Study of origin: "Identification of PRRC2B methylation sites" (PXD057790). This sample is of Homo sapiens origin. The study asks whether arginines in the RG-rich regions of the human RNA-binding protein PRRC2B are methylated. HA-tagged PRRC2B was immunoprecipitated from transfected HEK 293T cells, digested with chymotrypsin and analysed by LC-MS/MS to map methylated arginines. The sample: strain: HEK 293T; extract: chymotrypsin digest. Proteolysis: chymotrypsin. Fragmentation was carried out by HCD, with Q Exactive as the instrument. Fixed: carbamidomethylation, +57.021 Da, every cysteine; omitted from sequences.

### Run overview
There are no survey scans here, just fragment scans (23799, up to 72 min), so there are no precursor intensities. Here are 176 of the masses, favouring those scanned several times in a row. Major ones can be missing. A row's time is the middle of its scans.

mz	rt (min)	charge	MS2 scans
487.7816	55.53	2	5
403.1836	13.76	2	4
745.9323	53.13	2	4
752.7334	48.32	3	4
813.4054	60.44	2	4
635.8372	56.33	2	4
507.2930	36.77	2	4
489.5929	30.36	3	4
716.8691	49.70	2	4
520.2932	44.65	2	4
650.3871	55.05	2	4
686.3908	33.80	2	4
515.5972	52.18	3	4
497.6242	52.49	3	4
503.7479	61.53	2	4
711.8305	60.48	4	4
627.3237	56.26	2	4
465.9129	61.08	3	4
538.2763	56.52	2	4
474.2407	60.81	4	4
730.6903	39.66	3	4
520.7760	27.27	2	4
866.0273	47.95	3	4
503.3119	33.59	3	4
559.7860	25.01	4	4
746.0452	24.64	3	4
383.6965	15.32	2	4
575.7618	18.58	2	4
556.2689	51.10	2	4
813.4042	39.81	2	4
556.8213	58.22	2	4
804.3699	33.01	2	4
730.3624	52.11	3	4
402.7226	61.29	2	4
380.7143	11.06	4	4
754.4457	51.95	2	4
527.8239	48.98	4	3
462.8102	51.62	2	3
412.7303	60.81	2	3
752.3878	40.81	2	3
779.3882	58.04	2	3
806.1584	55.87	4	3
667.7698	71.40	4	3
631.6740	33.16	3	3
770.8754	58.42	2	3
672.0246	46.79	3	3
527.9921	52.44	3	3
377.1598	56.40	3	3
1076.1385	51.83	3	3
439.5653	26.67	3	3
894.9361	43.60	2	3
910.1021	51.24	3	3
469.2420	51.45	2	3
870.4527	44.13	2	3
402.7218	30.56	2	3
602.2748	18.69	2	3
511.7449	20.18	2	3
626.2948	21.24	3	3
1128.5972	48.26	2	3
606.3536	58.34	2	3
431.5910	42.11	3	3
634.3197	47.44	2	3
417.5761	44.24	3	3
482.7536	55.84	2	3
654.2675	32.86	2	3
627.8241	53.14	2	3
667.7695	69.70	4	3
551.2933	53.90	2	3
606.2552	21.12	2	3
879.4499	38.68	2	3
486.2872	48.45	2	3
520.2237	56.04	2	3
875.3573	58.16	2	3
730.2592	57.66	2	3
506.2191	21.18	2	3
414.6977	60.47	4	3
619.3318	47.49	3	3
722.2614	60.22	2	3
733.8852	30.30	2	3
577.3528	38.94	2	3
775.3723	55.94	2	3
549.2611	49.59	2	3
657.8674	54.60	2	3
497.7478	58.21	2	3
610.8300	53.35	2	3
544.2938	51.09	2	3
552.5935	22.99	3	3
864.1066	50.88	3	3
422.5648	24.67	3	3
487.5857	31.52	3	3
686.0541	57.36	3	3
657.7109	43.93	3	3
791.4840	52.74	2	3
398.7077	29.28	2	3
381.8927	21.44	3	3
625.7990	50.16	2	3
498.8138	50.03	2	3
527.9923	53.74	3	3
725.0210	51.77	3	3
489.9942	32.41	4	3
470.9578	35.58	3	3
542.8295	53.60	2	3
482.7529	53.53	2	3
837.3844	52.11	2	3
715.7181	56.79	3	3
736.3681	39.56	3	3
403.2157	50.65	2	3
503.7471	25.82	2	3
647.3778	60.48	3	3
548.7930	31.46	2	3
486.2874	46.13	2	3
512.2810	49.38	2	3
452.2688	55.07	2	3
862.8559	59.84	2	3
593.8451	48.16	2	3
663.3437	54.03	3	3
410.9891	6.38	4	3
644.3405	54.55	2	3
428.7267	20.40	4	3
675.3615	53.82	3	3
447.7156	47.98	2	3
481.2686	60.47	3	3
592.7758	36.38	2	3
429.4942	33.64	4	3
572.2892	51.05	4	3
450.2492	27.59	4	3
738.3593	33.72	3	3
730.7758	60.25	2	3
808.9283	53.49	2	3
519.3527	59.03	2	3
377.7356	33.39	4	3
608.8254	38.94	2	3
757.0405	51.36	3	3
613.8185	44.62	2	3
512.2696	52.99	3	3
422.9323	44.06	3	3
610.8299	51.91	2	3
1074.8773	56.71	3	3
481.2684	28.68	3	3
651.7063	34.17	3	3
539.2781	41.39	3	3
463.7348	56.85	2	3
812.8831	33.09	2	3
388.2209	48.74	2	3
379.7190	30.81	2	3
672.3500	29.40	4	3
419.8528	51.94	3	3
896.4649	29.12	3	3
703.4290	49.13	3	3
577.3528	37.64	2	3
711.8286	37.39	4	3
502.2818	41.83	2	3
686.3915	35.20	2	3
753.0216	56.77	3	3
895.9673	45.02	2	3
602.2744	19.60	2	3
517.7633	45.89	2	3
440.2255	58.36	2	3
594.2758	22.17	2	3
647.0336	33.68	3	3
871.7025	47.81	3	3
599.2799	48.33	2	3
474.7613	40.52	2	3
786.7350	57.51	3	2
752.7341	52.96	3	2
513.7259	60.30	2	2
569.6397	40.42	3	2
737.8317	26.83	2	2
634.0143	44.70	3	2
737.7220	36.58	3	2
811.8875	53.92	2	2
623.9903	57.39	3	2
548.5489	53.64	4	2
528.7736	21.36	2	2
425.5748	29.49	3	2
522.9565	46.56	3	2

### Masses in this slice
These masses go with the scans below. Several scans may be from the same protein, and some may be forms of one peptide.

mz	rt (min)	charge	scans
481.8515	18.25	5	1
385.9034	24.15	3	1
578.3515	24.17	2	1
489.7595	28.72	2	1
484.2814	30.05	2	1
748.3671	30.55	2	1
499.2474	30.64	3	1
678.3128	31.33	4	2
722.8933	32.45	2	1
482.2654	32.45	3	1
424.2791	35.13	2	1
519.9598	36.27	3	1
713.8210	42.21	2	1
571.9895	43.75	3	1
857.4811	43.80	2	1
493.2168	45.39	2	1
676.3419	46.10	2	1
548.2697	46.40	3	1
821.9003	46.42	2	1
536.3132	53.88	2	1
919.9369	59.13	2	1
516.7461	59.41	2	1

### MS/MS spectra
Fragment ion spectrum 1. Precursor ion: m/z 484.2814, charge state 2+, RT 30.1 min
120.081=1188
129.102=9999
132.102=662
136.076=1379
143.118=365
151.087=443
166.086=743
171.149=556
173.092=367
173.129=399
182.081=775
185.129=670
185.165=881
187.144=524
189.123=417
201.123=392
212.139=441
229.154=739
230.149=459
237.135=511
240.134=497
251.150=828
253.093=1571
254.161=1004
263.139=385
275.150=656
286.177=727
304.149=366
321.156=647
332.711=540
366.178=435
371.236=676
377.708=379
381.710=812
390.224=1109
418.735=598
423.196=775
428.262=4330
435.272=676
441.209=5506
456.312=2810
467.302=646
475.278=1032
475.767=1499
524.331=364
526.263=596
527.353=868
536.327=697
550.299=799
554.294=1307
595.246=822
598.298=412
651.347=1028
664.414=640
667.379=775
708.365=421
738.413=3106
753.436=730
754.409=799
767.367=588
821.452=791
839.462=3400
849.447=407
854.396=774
Peptide candidates:
#1 KTALIHDGL: very strong, 99%
Labelled peaks:
m/z 132.102: y1
m/z 189.123: y2
m/z 212.139: b2-H2O
m/z 230.149: b2
m/z 286.177: TAL internal
m/z 304.149: y3
m/z 332.711: b6++
m/z 366.178: IHD internal
m/z 381.710: b7-NH3++
m/z 390.224: b7++
m/z 418.735: b8++
m/z 423.196: y4-H2O
m/z 435.272: ALIH internal
m/z 441.209: y4
m/z 475.278: precursor-H2O++
m/z 475.767: precursor-NH3++
m/z 527.353: b5
m/z 554.294: y5
m/z 664.414: b6
m/z 667.379: y6
m/z 738.413: y7
m/z 821.452: y8-H2O
m/z 839.462: y8

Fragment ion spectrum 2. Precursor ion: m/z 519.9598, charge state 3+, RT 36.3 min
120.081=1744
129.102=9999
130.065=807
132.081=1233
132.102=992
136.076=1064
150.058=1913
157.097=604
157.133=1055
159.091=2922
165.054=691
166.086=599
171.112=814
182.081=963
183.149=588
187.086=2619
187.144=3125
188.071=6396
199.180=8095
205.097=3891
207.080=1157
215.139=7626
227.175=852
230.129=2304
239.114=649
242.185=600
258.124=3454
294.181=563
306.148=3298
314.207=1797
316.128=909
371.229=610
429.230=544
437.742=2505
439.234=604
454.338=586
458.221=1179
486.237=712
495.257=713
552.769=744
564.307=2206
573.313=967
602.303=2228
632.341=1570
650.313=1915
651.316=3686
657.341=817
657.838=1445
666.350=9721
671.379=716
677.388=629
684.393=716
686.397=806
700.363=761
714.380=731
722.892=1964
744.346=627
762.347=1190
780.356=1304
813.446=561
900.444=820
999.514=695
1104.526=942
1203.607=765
Peptide candidates:
#1 LIKVDDNKKLGEW: very strong, 99%
Labelled peaks:
m/z 159.091: immonium W
m/z 187.086: y1-H2O
m/z 199.180: a2
m/z 205.097: y1
m/z 227.175: b2
m/z 316.128: y2-H2O
m/z 429.230: y7-NH3++
m/z 437.742: y7++
m/z 454.338: b4
m/z 458.221: KVDD internal
m/z 486.237: y4-H2O
m/z 495.257: y8++
m/z 552.769: y9++
m/z 602.303: y10++
m/z 632.341: y5
m/z 657.341: y11-H2O++
m/z 657.838: y11-NH3++
m/z 666.350: y11++
m/z 677.388: b12++
m/z 684.393: b6
m/z 714.380: y12-NH3++
m/z 722.892: y12++
m/z 1104.526: y9
m/z 1203.607: y10

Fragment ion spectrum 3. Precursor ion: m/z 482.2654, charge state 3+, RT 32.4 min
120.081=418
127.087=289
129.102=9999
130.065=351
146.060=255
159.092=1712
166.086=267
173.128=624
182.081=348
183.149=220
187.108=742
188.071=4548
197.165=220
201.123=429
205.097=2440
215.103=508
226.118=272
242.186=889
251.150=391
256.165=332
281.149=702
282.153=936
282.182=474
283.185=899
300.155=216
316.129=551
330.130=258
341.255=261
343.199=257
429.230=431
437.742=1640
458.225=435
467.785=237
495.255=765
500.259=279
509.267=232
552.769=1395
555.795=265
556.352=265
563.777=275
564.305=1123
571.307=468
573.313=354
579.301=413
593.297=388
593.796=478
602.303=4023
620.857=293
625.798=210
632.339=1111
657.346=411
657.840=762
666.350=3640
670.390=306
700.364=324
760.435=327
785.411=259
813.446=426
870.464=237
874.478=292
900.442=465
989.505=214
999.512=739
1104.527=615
Against scan 2, this peptide measures about 113.08 Da lighter. Shared peaks include that scan's y1, y5, y7++, y8++, y9, y9++, y10++ and y11++. Shifted by that mass: that scan's b4 to 341.255 (b3 here), b6 to 571.307 (b5 here).
Peptide candidates:
#1 IKVDDNKKLGEW: very strong, 99%
Labelled peaks:
m/z 159.092: immonium W
m/z 187.108: VD-CO internal
m/z 205.097: y1
m/z 215.103: VD internal
m/z 242.186: b2
m/z 300.155: LGE internal
m/z 316.129: y2-H2O
m/z 330.130: VDD internal
m/z 341.255: b3
m/z 343.199: KVD internal
m/z 429.230: y7-NH3++
m/z 437.742: y7++
m/z 458.225: KVDD internal
m/z 495.255: y8++
m/z 552.769: y9++
m/z 571.307: b5
m/z 593.297: y10-H2O++
m/z 593.796: y10-NH3++
m/z 602.303: y10++
m/z 632.339: y5
m/z 657.346: y11-H2O++
m/z 657.840: y11-NH3++
m/z 666.350: y11++
m/z 760.435: y6
m/z 813.446: b7
m/z 874.478: y7
m/z 989.505: y8
m/z 1104.527: y9

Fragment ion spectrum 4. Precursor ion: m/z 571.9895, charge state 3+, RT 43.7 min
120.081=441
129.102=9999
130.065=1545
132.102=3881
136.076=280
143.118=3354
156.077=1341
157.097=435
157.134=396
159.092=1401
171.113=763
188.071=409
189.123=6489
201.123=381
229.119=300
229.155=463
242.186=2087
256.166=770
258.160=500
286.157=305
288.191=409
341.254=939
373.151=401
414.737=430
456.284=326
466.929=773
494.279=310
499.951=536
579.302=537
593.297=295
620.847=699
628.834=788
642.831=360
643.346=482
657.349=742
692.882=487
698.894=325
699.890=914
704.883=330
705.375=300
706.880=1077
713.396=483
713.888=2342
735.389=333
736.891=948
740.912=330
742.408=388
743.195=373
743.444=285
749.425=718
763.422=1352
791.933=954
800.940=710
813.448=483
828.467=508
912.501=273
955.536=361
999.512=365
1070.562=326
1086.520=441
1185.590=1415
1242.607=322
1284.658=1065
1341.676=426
Against scan 3, this peptide measures about 269.17 Da heavier. Recurring here: that scan's b2, b3 and b7. Shifted by that mass, divided by the ion's charge: scan 3's y10++ to 736.891 (y13++ here), y11++ to 800.940 (y14++ here).
Peptide candidates:
#1 IKVDDNKKLGEWVGL: very strong, 99%
Labelled peaks:
m/z 132.102: y1
m/z 159.092: immonium W
m/z 171.113: y2-H2O
m/z 189.123: y2
m/z 242.186: b2
m/z 286.157: b5++
m/z 288.191: y3
m/z 341.254: b3
m/z 373.151: GEW internal
m/z 456.284: b4
m/z 620.847: b11++
m/z 704.883: b12-H2O++
m/z 705.375: b12-NH3++
m/z 713.888: b12++
m/z 736.891: y13++
m/z 763.422: b13++
m/z 791.933: b14++
m/z 800.940: y14++
m/z 813.448: b7

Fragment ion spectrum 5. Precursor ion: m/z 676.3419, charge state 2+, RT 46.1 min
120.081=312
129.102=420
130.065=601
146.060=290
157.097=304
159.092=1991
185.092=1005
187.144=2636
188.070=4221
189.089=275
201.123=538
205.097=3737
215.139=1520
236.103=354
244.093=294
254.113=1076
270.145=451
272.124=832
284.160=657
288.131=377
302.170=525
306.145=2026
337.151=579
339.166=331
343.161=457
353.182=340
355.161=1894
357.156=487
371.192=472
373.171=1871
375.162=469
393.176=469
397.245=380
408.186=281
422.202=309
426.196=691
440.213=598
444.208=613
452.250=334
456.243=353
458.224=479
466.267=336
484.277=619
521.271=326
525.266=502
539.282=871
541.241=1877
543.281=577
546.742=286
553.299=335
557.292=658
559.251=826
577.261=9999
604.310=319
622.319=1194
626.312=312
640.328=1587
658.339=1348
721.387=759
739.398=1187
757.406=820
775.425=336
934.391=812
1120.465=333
Peptide candidates:
#1 TLSSSVTVPSSTW: very strong, 99%
Labelled peaks:
m/z 157.097: PS-CO internal
m/z 159.092: immonium W
m/z 185.092: PS internal
m/z 187.144: a2
m/z 189.089: ST internal
m/z 201.123: LS internal
m/z 205.097: y1
m/z 215.139: b2
m/z 254.113: PSS-H2O internal
m/z 272.124: PSS internal
m/z 284.160: b3-H2O
m/z 288.131: y2-H2O
m/z 302.170: b3
m/z 306.145: y2
m/z 371.192: b4-H2O
m/z 373.171: PSST internal
m/z 375.162: y3-H2O
m/z 393.176: y3
m/z 397.245: VTVP internal
m/z 458.224: b5-H2O
m/z 557.292: b6-H2O
m/z 559.251: y5-H2O
m/z 577.261: y5
m/z 658.339: b7-H2O
m/z 757.406: b8-H2O
m/z 775.425: b8

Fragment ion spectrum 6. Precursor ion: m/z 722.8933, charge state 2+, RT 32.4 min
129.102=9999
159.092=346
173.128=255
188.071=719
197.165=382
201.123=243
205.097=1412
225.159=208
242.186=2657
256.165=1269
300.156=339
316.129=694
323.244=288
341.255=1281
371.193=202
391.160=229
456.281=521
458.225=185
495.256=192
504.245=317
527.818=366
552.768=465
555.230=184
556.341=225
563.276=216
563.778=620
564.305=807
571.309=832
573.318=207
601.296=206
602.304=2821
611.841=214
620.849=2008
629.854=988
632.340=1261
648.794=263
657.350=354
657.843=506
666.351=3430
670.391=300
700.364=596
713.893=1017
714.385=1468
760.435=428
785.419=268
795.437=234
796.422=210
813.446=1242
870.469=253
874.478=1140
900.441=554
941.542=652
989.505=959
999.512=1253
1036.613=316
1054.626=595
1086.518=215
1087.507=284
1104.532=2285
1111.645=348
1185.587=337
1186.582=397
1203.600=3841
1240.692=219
Same neutral mass as scan 3, in a different charge state and at about the same time. The peaks in common include that scan's y6, y7, y8, y8++, y9, y9++, y10++ and y11++.
Peptide candidates:
#1 IKVDDNKKLGEW: very strong, 99%
Labelled peaks:
m/z 159.092: immonium W
m/z 205.097: y1
m/z 225.159: b2-NH3
m/z 242.186: b2
m/z 300.156: LGE internal
m/z 316.129: y2-H2O
m/z 323.244: b3-H2O
m/z 341.255: b3
m/z 391.160: y3
m/z 456.281: b4
m/z 458.225: KVDD internal
m/z 495.256: y8++
m/z 504.245: y4
m/z 527.818: b9++
m/z 552.768: y9++
m/z 571.309: b5
m/z 602.304: y10++
m/z 611.841: b11-H2O++
m/z 620.849: b11++
m/z 632.340: y5
m/z 657.350: y11-H2O++
m/z 657.843: y11-NH3++
m/z 666.351: y11++
m/z 713.893: precursor-H2O++
m/z 714.385: precursor-NH3++
m/z 760.435: y6
m/z 795.437: b7-H2O
m/z 796.422: b7-NH3
m/z 813.446: b7
m/z 874.478: y7
m/z 941.542: b8
m/z 989.505: y8
m/z 1036.613: b9-H2O
m/z 1054.626: b9
m/z 1086.518: y9-H2O
m/z 1087.507: y9-NH3
m/z 1104.532: y9
m/z 1111.645: b10
m/z 1185.587: y10-H2O
m/z 1186.582: y10-NH3
m/z 1203.600: y10
m/z 1240.692: b11

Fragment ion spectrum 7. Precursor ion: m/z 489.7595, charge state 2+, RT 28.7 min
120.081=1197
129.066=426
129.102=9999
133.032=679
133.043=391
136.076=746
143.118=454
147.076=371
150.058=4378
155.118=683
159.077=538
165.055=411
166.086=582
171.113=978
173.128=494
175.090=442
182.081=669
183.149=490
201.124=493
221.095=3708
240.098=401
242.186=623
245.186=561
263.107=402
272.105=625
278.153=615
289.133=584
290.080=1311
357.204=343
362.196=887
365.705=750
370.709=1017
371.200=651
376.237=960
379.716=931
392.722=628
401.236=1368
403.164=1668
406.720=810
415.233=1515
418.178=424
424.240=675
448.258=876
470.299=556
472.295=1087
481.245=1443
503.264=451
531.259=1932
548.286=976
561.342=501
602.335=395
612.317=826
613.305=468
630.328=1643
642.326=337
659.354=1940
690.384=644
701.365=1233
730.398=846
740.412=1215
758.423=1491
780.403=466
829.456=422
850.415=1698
Peptide candidates:
#1 KCEIKVAM: strong, 90%
Labelled peaks:
m/z 133.043: immonium C(cam)
m/z 143.118: VA-CO internal
m/z 150.058: y1
m/z 171.113: VA internal
m/z 221.095: y2
m/z 242.186: IK internal
m/z 272.105: b2-NH3
m/z 289.133: b2
m/z 290.080: CE internal
m/z 370.709: b6-H2O++
m/z 371.200: b6-NH3++
m/z 379.716: b6++
m/z 403.164: CEI internal
m/z 406.720: b7-NH3++
m/z 415.233: b7++
m/z 418.178: b3
m/z 448.258: y4
m/z 470.299: EIKV internal
m/z 481.245: precursor-NH3++
m/z 503.264: a4
m/z 531.259: b4
m/z 561.342: y5
m/z 642.326: b5-NH3
m/z 659.354: b5
m/z 690.384: y6
m/z 740.412: b6-H2O
m/z 758.423: b6
m/z 829.456: b7
m/z 850.415: y7

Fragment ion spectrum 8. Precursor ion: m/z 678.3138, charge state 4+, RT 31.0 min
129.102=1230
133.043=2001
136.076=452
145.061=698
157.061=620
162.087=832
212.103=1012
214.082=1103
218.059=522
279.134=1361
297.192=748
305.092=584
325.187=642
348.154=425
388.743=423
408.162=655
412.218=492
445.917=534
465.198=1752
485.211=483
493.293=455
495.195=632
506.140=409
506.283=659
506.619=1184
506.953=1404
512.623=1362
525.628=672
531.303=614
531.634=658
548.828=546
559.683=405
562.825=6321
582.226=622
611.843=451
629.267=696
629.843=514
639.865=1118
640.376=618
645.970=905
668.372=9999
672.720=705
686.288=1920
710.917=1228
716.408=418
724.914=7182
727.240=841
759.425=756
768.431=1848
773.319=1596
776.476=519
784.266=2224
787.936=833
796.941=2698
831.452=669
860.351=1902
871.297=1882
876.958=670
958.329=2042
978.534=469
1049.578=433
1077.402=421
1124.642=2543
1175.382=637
Peptide candidates: no reliable match

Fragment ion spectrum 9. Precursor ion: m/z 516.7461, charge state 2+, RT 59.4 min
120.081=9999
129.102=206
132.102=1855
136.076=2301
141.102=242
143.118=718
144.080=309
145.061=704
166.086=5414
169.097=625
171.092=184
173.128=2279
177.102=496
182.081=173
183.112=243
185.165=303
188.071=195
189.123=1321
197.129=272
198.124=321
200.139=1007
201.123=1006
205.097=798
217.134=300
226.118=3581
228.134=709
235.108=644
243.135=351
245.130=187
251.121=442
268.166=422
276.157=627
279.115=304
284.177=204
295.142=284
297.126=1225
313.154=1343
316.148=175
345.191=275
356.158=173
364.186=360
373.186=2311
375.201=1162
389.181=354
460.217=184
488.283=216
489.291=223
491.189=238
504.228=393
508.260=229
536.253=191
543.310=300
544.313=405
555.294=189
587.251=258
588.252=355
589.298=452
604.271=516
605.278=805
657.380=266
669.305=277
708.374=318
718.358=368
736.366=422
Peptide candidates:
#1 SLYPQFMF: very strong, 98%
Labelled peaks:
m/z 120.081: immonium F
m/z 136.076: immonium Y
m/z 166.086: y1
m/z 173.128: a2
m/z 183.112: b2-H2O
m/z 198.124: PQ-CO internal
m/z 201.123: b2
m/z 226.118: PQ internal
m/z 279.115: y2-H2O
m/z 297.126: y2
m/z 364.186: b3
m/z 373.186: PQF internal
m/z 389.181: YPQ internal
m/z 504.228: PQFM internal
m/z 536.253: YPQF internal
m/z 589.298: b5
m/z 669.305: y5
m/z 708.374: a6
m/z 718.358: b6-H2O
m/z 736.366: b6
Likely interfering peptide: NLFLPAVSGL/2 at m/z 515.80, with y1 132.102, y2 189.123, b2 228.134, y3 276.157, b3 375.201, b4 488.283, y6 543.310

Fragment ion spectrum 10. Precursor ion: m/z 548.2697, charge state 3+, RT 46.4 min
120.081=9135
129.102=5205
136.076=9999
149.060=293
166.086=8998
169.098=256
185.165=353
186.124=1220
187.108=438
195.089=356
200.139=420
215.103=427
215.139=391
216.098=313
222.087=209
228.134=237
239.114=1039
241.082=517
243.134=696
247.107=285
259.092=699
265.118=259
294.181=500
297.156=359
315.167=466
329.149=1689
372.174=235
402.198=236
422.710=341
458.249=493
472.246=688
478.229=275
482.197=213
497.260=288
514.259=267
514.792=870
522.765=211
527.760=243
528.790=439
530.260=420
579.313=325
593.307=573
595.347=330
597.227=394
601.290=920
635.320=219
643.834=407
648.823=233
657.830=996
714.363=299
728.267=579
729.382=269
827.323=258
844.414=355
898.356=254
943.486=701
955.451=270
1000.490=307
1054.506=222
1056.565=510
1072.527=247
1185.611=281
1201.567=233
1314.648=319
Peptide candidates:
#1 GKESQAKDVIEEYF: very strong, 99%
Labelled peaks:
m/z 120.081: immonium F
m/z 136.076: immonium Y
m/z 166.086: y1
m/z 169.098: b2-NH3
m/z 186.124: b2
m/z 187.108: DV-CO internal
m/z 200.139: AK internal
m/z 215.103: DV internal
m/z 215.139: IE-CO internal
m/z 216.098: SQ internal
m/z 241.082: EE-H2O internal
m/z 243.134: IE internal
m/z 259.092: EE internal
m/z 297.156: b3-H2O
m/z 315.167: b3
m/z 329.149: y2
m/z 372.174: IEE internal
m/z 402.198: b4
m/z 422.710: b8++
m/z 472.246: b9++
m/z 528.790: b10++
m/z 530.260: b5
m/z 593.307: b11++
m/z 601.290: b6
m/z 648.823: b12-H2O++
m/z 657.830: b12++
m/z 729.382: b7
m/z 844.414: b8
m/z 943.486: b9
m/z 1056.565: b10
m/z 1185.611: b11
m/z 1314.648: b12

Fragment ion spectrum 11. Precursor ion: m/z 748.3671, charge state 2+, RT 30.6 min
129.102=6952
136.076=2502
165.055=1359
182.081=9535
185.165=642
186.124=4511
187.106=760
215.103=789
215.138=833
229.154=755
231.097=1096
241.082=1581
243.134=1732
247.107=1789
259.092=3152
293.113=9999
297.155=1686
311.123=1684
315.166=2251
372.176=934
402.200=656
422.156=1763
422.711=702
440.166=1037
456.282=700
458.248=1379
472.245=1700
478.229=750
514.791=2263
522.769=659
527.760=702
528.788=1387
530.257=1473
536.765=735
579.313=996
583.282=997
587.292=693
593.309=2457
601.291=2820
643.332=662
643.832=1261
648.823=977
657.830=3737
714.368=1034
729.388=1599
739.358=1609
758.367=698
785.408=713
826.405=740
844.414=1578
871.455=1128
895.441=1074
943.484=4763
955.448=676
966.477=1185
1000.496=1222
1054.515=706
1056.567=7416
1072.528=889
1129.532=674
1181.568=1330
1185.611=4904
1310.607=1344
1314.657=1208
Relative to scan 10, this peptide measures about 147.07 Da lighter. Recurring here: scan 10's b9, b9++, b10, b10++, b11, b11++, b12 and b12++. Moved by the same mass: that scan's y2 to 182.081 (y1 here).
Peptide candidates:
#1 GKESQAKDVIEEY: very strong, 99%
Labelled peaks:
m/z 136.076: immonium Y
m/z 182.081: y1
m/z 186.124: b2
m/z 187.106: DV-CO internal
m/z 215.103: DV internal
m/z 215.138: IE-CO internal
m/z 231.097: EE-CO internal
m/z 241.082: EE-H2O internal
m/z 243.134: IE internal
m/z 259.092: EE internal
m/z 293.113: y2-H2O
m/z 297.155: b3-H2O
m/z 311.123: y2
m/z 315.166: b3
m/z 372.176: IEE internal
m/z 402.200: b4
m/z 422.156: y3-H2O
m/z 422.711: b8++
m/z 440.166: y3
m/z 456.282: KDVI internal
m/z 472.245: b9++
m/z 528.788: b10++
m/z 530.257: b5
m/z 583.282: b6-H2O
m/z 593.309: b11++
m/z 601.291: b6
m/z 648.823: b12-H2O++
m/z 657.830: b12++
m/z 729.388: b7
m/z 739.358: precursor-H2O++
m/z 826.405: b8-H2O
m/z 844.414: b8
m/z 895.441: y7
m/z 943.484: b9
m/z 966.477: y8
m/z 1056.567: b10
m/z 1181.568: y10
m/z 1185.611: b11
m/z 1310.607: y11
m/z 1314.657: b12

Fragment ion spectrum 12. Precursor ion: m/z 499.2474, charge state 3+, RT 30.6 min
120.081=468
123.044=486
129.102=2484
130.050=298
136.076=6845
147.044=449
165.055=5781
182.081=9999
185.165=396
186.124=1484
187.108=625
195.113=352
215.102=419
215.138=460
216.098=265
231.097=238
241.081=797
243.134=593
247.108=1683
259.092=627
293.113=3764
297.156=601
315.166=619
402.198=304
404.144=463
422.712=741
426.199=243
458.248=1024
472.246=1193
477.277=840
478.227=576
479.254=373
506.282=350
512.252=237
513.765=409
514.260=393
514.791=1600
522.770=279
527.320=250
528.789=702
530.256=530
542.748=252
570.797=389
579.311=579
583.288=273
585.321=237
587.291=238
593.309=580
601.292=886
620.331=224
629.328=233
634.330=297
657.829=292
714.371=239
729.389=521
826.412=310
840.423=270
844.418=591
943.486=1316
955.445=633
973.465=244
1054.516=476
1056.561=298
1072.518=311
The same neutral mass as scan 11, at another charge and at about the same time. The peaks in common include scan 11's b8++, b9, b9++, b10, b10++, b11++, b12++ and y1.
Peptide candidates:
#1 GKESQAKDVIEEY: very strong, 99%
Labelled peaks:
m/z 136.076: immonium Y
m/z 182.081: y1
m/z 186.124: b2
m/z 187.108: DV-CO internal
m/z 215.102: DV internal
m/z 215.138: IE-CO internal
m/z 216.098: SQ internal
m/z 231.097: EE-CO internal
m/z 241.081: EE-H2O internal
m/z 243.134: IE internal
m/z 259.092: EE internal
m/z 293.113: y2-H2O
m/z 297.156: b3-H2O
m/z 315.166: b3
m/z 402.198: b4
m/z 422.712: b8++
m/z 472.246: b9++
m/z 528.789: b10++
m/z 530.256: b5
m/z 583.288: b6-H2O
m/z 593.309: b11++
m/z 601.292: b6
m/z 657.829: b12++
m/z 729.389: b7
m/z 826.412: b8-H2O
m/z 844.418: b8
m/z 943.486: b9
m/z 1056.561: b10

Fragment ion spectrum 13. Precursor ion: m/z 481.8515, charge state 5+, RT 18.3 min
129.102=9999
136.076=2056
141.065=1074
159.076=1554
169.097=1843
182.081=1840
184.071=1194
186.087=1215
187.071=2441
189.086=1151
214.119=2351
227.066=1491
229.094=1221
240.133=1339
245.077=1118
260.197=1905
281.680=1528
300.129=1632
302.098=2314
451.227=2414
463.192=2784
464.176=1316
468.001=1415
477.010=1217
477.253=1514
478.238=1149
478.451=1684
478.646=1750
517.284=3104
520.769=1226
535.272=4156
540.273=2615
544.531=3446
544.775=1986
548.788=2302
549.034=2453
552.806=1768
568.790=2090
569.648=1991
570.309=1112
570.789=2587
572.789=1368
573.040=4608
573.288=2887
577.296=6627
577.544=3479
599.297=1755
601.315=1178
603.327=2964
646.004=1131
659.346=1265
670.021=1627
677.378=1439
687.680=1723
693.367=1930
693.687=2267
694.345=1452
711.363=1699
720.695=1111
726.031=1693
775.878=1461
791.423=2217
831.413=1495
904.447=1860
Peptide candidates:
#1 VNNAAKKEESETANKNDSSKKL: very strong, 99%
Labelled peaks:
m/z 214.119: b2
m/z 260.197: y2
m/z 281.680: y5++
m/z 300.129: NNA internal
m/z 478.451: precursor-NH3^5
m/z 517.284: y9++
m/z 552.806: y10++
m/z 603.327: y11++
m/z 646.004: y17+++
m/z 659.346: y12-NH3++
m/z 677.378: y6
m/z 693.367: y19+++
m/z 711.363: y13++
m/z 775.878: y14++
m/z 791.423: y7
m/z 831.413: y15-H2O++
m/z 904.447: y16++

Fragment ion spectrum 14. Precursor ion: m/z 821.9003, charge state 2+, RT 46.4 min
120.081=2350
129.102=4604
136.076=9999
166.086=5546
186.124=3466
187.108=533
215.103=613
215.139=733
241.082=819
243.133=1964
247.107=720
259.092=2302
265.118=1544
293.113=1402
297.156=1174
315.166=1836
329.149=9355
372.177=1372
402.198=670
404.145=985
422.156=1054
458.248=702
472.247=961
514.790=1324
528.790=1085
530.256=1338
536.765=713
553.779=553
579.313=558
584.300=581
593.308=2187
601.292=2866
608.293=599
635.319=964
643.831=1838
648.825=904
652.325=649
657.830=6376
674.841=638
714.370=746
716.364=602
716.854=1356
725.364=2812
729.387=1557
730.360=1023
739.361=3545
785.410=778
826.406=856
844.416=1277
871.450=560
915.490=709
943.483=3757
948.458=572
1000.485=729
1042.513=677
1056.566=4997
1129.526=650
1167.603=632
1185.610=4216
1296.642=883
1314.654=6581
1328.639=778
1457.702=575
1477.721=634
Same neutral mass as scan 10, at another charge and at about the same time. Recurring here: that scan's b10, b10++, b11, b11++, b12, b12++, y1 and y2.
Peptide candidates:
#1 GKESQAKDVIEEYF: very strong, 99%
Labelled peaks:
m/z 120.081: immonium F
m/z 136.076: immonium Y
m/z 166.086: y1
m/z 186.124: b2
m/z 187.108: DV-CO internal
m/z 215.103: DV internal
m/z 215.139: IE-CO internal
m/z 241.082: EE-H2O internal
m/z 243.133: IE internal
m/z 259.092: EE internal
m/z 265.118: EY-CO internal
m/z 293.113: EY internal
m/z 297.156: b3-H2O
m/z 315.166: b3
m/z 329.149: y2
m/z 372.177: IEE internal
m/z 402.198: b4
m/z 404.145: EEY-H2O internal
m/z 422.156: EEY internal
m/z 472.247: b9++
m/z 528.790: b10++
m/z 530.256: b5
m/z 584.300: b11-H2O++
m/z 593.308: b11++
m/z 601.292: b6
m/z 648.825: b12-H2O++
m/z 657.830: b12++
m/z 729.387: b7
m/z 730.360: b13-H2O++
m/z 739.361: b13++
m/z 826.406: b8-H2O
m/z 844.416: b8
m/z 915.490: a9
m/z 943.483: b9
m/z 1042.513: y8
m/z 1056.566: b10
m/z 1167.603: b11-H2O
m/z 1185.610: b11
m/z 1296.642: b12-H2O
m/z 1314.654: b12
m/z 1328.639: y11
m/z 1477.721: b13

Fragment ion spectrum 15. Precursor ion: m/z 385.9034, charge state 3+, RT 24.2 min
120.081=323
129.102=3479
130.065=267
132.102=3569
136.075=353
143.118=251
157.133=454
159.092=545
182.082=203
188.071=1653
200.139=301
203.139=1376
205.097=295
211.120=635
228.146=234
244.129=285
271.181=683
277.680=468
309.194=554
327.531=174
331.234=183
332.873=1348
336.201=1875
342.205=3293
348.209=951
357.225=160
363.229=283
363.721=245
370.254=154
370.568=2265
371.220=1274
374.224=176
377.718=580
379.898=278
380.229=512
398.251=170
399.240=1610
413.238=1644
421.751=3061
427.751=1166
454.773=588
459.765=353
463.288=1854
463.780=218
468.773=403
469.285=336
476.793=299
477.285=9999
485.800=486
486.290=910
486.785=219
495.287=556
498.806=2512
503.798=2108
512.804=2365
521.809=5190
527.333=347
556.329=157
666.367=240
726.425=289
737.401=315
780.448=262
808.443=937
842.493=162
Peptide candidates:
#1 ARGIREAAKAL: very strong, 99%
Labelled peaks:
m/z 132.102: y1
m/z 200.139: AK internal
m/z 203.139: y2
m/z 211.120: b2-NH3
m/z 228.146: b2
m/z 277.680: b5++
m/z 331.234: y3
m/z 342.205: b6++
m/z 370.254: a4
m/z 371.220: y7-NH3++
m/z 377.718: b7++
m/z 379.898: precursor-H2O+++
m/z 380.229: precursor-NH3+++
m/z 398.251: b4
m/z 413.238: b8++
m/z 468.773: b9-NH3++
m/z 477.285: b9++
m/z 503.798: b10-H2O++
m/z 512.804: b10++
m/z 666.367: b6-NH3
m/z 737.401: b7-NH3
m/z 808.443: b8-NH3

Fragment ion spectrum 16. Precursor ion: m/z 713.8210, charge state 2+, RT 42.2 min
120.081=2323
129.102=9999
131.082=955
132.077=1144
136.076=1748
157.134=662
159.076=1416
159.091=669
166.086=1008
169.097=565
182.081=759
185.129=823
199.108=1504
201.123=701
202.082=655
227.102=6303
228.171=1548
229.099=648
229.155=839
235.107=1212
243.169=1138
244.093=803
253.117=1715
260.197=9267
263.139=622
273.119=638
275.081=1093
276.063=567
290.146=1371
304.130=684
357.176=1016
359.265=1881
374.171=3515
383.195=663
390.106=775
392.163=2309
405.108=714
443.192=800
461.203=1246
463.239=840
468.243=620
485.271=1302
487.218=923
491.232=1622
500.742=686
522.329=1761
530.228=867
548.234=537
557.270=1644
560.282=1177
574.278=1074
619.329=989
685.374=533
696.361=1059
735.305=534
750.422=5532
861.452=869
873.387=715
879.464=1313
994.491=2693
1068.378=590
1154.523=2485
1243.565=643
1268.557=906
Peptide candidates:
#1 ASNCDEPMYVKL: very strong, 99%
Labelled peaks:
m/z 131.082: a2
m/z 136.076: immonium Y
m/z 159.076: b2
m/z 243.169: y2-NH3
m/z 260.197: y2
m/z 273.119: b3
m/z 359.265: y3
m/z 390.106: NCD internal
m/z 392.163: PMY internal
m/z 405.108: CDE internal
m/z 491.232: PMYV internal
m/z 522.329: y4
m/z 619.329: PMYVK internal
m/z 750.422: y6
m/z 861.452: y7-H2O
m/z 879.464: y7
m/z 994.491: y8
m/z 1068.378: b9
m/z 1154.523: y9
m/z 1268.557: y10

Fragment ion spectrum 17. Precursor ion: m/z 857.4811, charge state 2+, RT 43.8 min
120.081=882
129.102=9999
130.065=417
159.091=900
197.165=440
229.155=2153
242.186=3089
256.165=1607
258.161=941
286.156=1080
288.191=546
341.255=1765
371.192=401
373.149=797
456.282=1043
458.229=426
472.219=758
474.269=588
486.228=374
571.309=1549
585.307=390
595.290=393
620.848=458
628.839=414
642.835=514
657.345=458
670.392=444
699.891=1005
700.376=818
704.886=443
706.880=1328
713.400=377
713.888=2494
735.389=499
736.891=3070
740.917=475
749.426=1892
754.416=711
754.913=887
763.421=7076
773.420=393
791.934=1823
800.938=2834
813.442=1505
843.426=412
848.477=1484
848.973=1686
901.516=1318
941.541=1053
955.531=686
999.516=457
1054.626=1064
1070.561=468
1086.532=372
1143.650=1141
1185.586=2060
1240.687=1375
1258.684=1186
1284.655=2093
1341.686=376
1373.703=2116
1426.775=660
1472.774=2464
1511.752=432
The same neutral mass as scan 4, at another charge and at about the same time. Recurring here: that scan's b7, b11++, b12++, b13++, b14++, y3, y13++ and y14++.
Peptide candidates:
#1 IKVDDNKKLGEWVGL: very strong, 99%
Labelled peaks:
m/z 159.091: immonium W
m/z 242.186: b2
m/z 258.161: WV-CO internal
m/z 286.156: WV internal
m/z 288.191: y3
m/z 341.255: b3
m/z 373.149: GEW internal
m/z 456.282: b4
m/z 472.219: GEWV internal
m/z 474.269: y4
m/z 571.309: b5
m/z 585.307: y5-H2O
m/z 620.848: b11++
m/z 704.886: b12-H2O++
m/z 713.888: b12++
m/z 736.891: y13++
m/z 754.416: b13-H2O++
m/z 754.913: b13-NH3++
m/z 763.421: b13++
m/z 773.420: y7
m/z 791.934: b14++
m/z 800.938: y14++
m/z 813.442: b7
m/z 848.477: precursor-H2O++
m/z 848.973: precursor-NH3++
m/z 901.516: y8
m/z 941.541: b8
m/z 1054.626: b9
m/z 1143.650: y10
m/z 1240.687: b11
m/z 1258.684: y11
m/z 1373.703: y12
m/z 1426.775: b12
m/z 1472.774: y13

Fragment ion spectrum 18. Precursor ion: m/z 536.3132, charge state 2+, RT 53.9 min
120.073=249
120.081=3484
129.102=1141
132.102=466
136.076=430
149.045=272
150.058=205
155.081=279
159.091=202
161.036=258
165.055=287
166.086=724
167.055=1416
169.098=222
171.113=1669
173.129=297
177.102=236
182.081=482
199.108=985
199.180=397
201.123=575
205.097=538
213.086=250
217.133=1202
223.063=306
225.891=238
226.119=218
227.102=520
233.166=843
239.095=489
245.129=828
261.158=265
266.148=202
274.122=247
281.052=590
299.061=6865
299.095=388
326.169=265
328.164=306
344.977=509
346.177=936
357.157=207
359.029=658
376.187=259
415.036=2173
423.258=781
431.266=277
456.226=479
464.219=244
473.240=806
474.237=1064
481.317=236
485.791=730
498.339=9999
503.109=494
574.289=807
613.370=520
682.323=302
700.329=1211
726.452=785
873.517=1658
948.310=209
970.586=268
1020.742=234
Peptide candidates:
#1 TPFIDPRLL: very strong, 99%
Labelled peaks:
m/z 120.081: immonium F
m/z 132.102: y1
m/z 171.113: a2
m/z 199.108: b2
m/z 213.086: DP internal
m/z 217.133: PF-CO internal
m/z 233.166: FI-CO internal
m/z 245.129: PF internal
m/z 261.158: FI internal
m/z 326.169: IDP internal
m/z 328.164: b3-H2O
m/z 346.177: b3
m/z 376.187: FID internal
m/z 473.240: PFID internal
m/z 481.317: y4-NH3
m/z 485.791: y8++
m/z 498.339: y4
m/z 574.289: b5
m/z 613.370: y5
m/z 726.452: y6
m/z 873.517: y7

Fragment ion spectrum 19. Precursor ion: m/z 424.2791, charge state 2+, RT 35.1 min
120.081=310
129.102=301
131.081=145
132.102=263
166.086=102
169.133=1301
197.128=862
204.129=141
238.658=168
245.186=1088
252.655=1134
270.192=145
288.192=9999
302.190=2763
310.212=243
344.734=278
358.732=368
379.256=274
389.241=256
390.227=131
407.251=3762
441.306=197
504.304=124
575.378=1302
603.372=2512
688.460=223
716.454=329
Peptide candidates: none found

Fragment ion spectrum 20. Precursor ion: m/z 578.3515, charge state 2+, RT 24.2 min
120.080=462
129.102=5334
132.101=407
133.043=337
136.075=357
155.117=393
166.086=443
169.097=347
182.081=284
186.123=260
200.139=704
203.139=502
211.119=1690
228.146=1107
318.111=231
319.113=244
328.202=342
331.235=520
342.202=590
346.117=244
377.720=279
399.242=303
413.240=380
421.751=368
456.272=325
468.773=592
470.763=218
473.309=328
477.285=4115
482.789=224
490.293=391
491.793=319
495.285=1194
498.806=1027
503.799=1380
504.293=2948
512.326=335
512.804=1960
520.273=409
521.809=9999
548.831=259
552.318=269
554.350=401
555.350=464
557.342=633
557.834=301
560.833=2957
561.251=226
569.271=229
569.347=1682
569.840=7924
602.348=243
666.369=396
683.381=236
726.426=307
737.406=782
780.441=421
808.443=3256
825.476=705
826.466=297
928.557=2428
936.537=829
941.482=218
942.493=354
Same neutral mass as scan 15, in a different charge state and at about the same time. Shared peaks include that scan's b6++, b7++, b8++, b9++, b10++, y1, y2 and y3.
Peptide candidates:
#1 ARGIREAAKAL: very strong, 99%
Labelled peaks:
m/z 132.101: y1
m/z 200.139: AK internal
m/z 203.139: y2
m/z 211.119: b2-NH3
m/z 228.146: b2
m/z 331.235: y3
m/z 342.202: b6++
m/z 377.720: b7++
m/z 413.240: b8++
m/z 456.272: y9-NH3++
m/z 468.773: b9-NH3++
m/z 473.309: y5
m/z 477.285: b9++
m/z 503.799: b10-H2O++
m/z 504.293: b10-NH3++
m/z 512.804: b10++
m/z 554.350: b5
m/z 569.347: precursor-H2O++
m/z 569.840: precursor-NH3++
m/z 602.348: y6
m/z 666.369: b6-NH3
m/z 737.406: b7-NH3
m/z 808.443: b8-NH3
m/z 825.476: b8
m/z 928.557: y9
m/z 936.537: b9-NH3

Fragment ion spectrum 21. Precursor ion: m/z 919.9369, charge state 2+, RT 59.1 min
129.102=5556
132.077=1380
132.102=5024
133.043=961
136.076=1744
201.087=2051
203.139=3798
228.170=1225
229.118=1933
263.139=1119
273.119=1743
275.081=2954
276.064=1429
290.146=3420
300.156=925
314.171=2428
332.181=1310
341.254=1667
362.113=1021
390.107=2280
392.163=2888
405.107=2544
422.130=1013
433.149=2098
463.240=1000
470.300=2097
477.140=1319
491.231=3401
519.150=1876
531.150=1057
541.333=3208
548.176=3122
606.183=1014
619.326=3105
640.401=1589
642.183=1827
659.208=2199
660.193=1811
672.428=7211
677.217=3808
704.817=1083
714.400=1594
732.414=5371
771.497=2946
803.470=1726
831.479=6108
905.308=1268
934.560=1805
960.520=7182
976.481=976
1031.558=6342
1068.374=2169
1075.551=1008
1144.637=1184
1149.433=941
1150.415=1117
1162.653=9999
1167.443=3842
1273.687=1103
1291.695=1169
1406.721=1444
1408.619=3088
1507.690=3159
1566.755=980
Compared with scan 16, this peptide measures about 412.23 Da heavier. The peaks in common include that scan's b3 and b9. Moved by the same mass: scan 16's y2 to 672.428 (y6 here), y3 to 771.497 (y7 here), y4 to 934.560 (y8 here), y6 to 1162.653 (y10 here), y7 to 1291.695 (y11 here).
Peptide candidates:
#1 ASNCDEPMYVKLVEAL: very strong, 99%
Labelled peaks:
m/z 132.102: y1
m/z 133.043: immonium C(cam)
m/z 136.076: immonium Y
m/z 201.087: EA internal
m/z 203.139: y2
m/z 228.170: VK internal
m/z 229.118: VE internal
m/z 263.139: YV internal
m/z 273.119: b3
m/z 275.081: NC internal
m/z 276.064: CD internal
m/z 300.156: VEA internal
m/z 314.171: y3-H2O
m/z 332.181: y3
m/z 341.254: VKL internal
m/z 362.113: SNC internal
m/z 390.107: NCD internal
m/z 392.163: PMY internal
m/z 405.107: CDE internal
m/z 433.149: b4
m/z 470.300: KLVE internal
m/z 477.140: SNCD internal
m/z 491.231: PMYV internal
m/z 519.150: NCDE internal
m/z 531.150: b5-NH3
m/z 548.176: b5
m/z 619.326: PMYVK internal
m/z 659.208: b6-H2O
m/z 660.193: b6-NH3
m/z 672.428: y6
m/z 677.217: b6
m/z 704.817: b12++
m/z 732.414: PMYVKL internal
m/z 771.497: y7
m/z 905.308: b8
m/z 934.560: y8
m/z 1068.374: b9
m/z 1144.637: y10-H2O
m/z 1149.433: b10-H2O
m/z 1150.415: b10-NH3
m/z 1162.653: y10
m/z 1167.443: b10
m/z 1273.687: y11-H2O
m/z 1291.695: y11
m/z 1406.721: y12
m/z 1408.619: b12
m/z 1507.690: b13
m/z 1566.755: y13

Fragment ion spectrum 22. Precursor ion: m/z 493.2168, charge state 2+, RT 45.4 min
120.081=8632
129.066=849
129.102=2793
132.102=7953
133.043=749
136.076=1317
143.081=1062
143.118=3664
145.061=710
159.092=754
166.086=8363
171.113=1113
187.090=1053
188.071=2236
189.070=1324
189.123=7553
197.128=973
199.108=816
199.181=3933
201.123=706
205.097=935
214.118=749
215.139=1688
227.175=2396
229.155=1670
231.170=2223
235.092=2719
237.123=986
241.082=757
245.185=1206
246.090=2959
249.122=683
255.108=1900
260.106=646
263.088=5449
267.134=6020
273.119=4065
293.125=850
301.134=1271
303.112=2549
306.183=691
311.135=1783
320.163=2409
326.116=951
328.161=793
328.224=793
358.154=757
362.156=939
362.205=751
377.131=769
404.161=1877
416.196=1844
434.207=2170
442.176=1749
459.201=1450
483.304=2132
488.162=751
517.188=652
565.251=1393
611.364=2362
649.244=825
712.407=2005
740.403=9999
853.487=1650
Peptide candidates: unassigned

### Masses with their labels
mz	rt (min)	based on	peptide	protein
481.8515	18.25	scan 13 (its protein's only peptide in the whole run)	VNNAAKKEESETANKNDSSKKL	TOP2B (rests on one peptide)
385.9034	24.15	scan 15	ARGIREAAKAL	RPS12
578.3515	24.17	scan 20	ARGIREAAKAL	RPS12
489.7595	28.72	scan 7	KCEIKVAM	-
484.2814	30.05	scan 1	KTALIHDGL	RPS12
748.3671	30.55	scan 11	GKESQAKDVIEEY	RPS12
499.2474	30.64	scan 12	GKESQAKDVIEEY	RPS12
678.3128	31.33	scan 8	no label	-
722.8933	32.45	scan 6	IKVDDNKKLGEW	RPS12
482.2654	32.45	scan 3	IKVDDNKKLGEW	RPS12
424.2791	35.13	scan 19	no label	-
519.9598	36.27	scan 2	LIKVDDNKKLGEW	RPS12
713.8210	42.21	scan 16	ASNCDEPMYVKL	RPS12
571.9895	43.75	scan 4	IKVDDNKKLGEWVGL	RPS12
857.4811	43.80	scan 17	IKVDDNKKLGEWVGL	RPS12
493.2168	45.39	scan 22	no label	-
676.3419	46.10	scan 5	TLSSSVTVPSSTW	-
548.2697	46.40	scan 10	GKESQAKDVIEEYF	RPS12
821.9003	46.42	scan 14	GKESQAKDVIEEYF	RPS12
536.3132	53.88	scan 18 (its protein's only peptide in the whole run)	TPFIDPRLL	MAP4K4 (rests on one peptide)
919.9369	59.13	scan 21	ASNCDEPMYVKLVEAL	RPS12
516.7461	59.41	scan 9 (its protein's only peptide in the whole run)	SLYPQFMF	SEC23A (or a close relative) (rests on one peptide)

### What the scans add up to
- Scans 1, 2, 3, 4, 6, 10, 11, 12, 14, 15, 16, 17, 20 and 21: 9 peptides of Small ribosomal subunit protein eS12 (RPS12, P25398). These scans cover residues 23-42, 53-68, 76-91 and 115-128 of its 132 residues.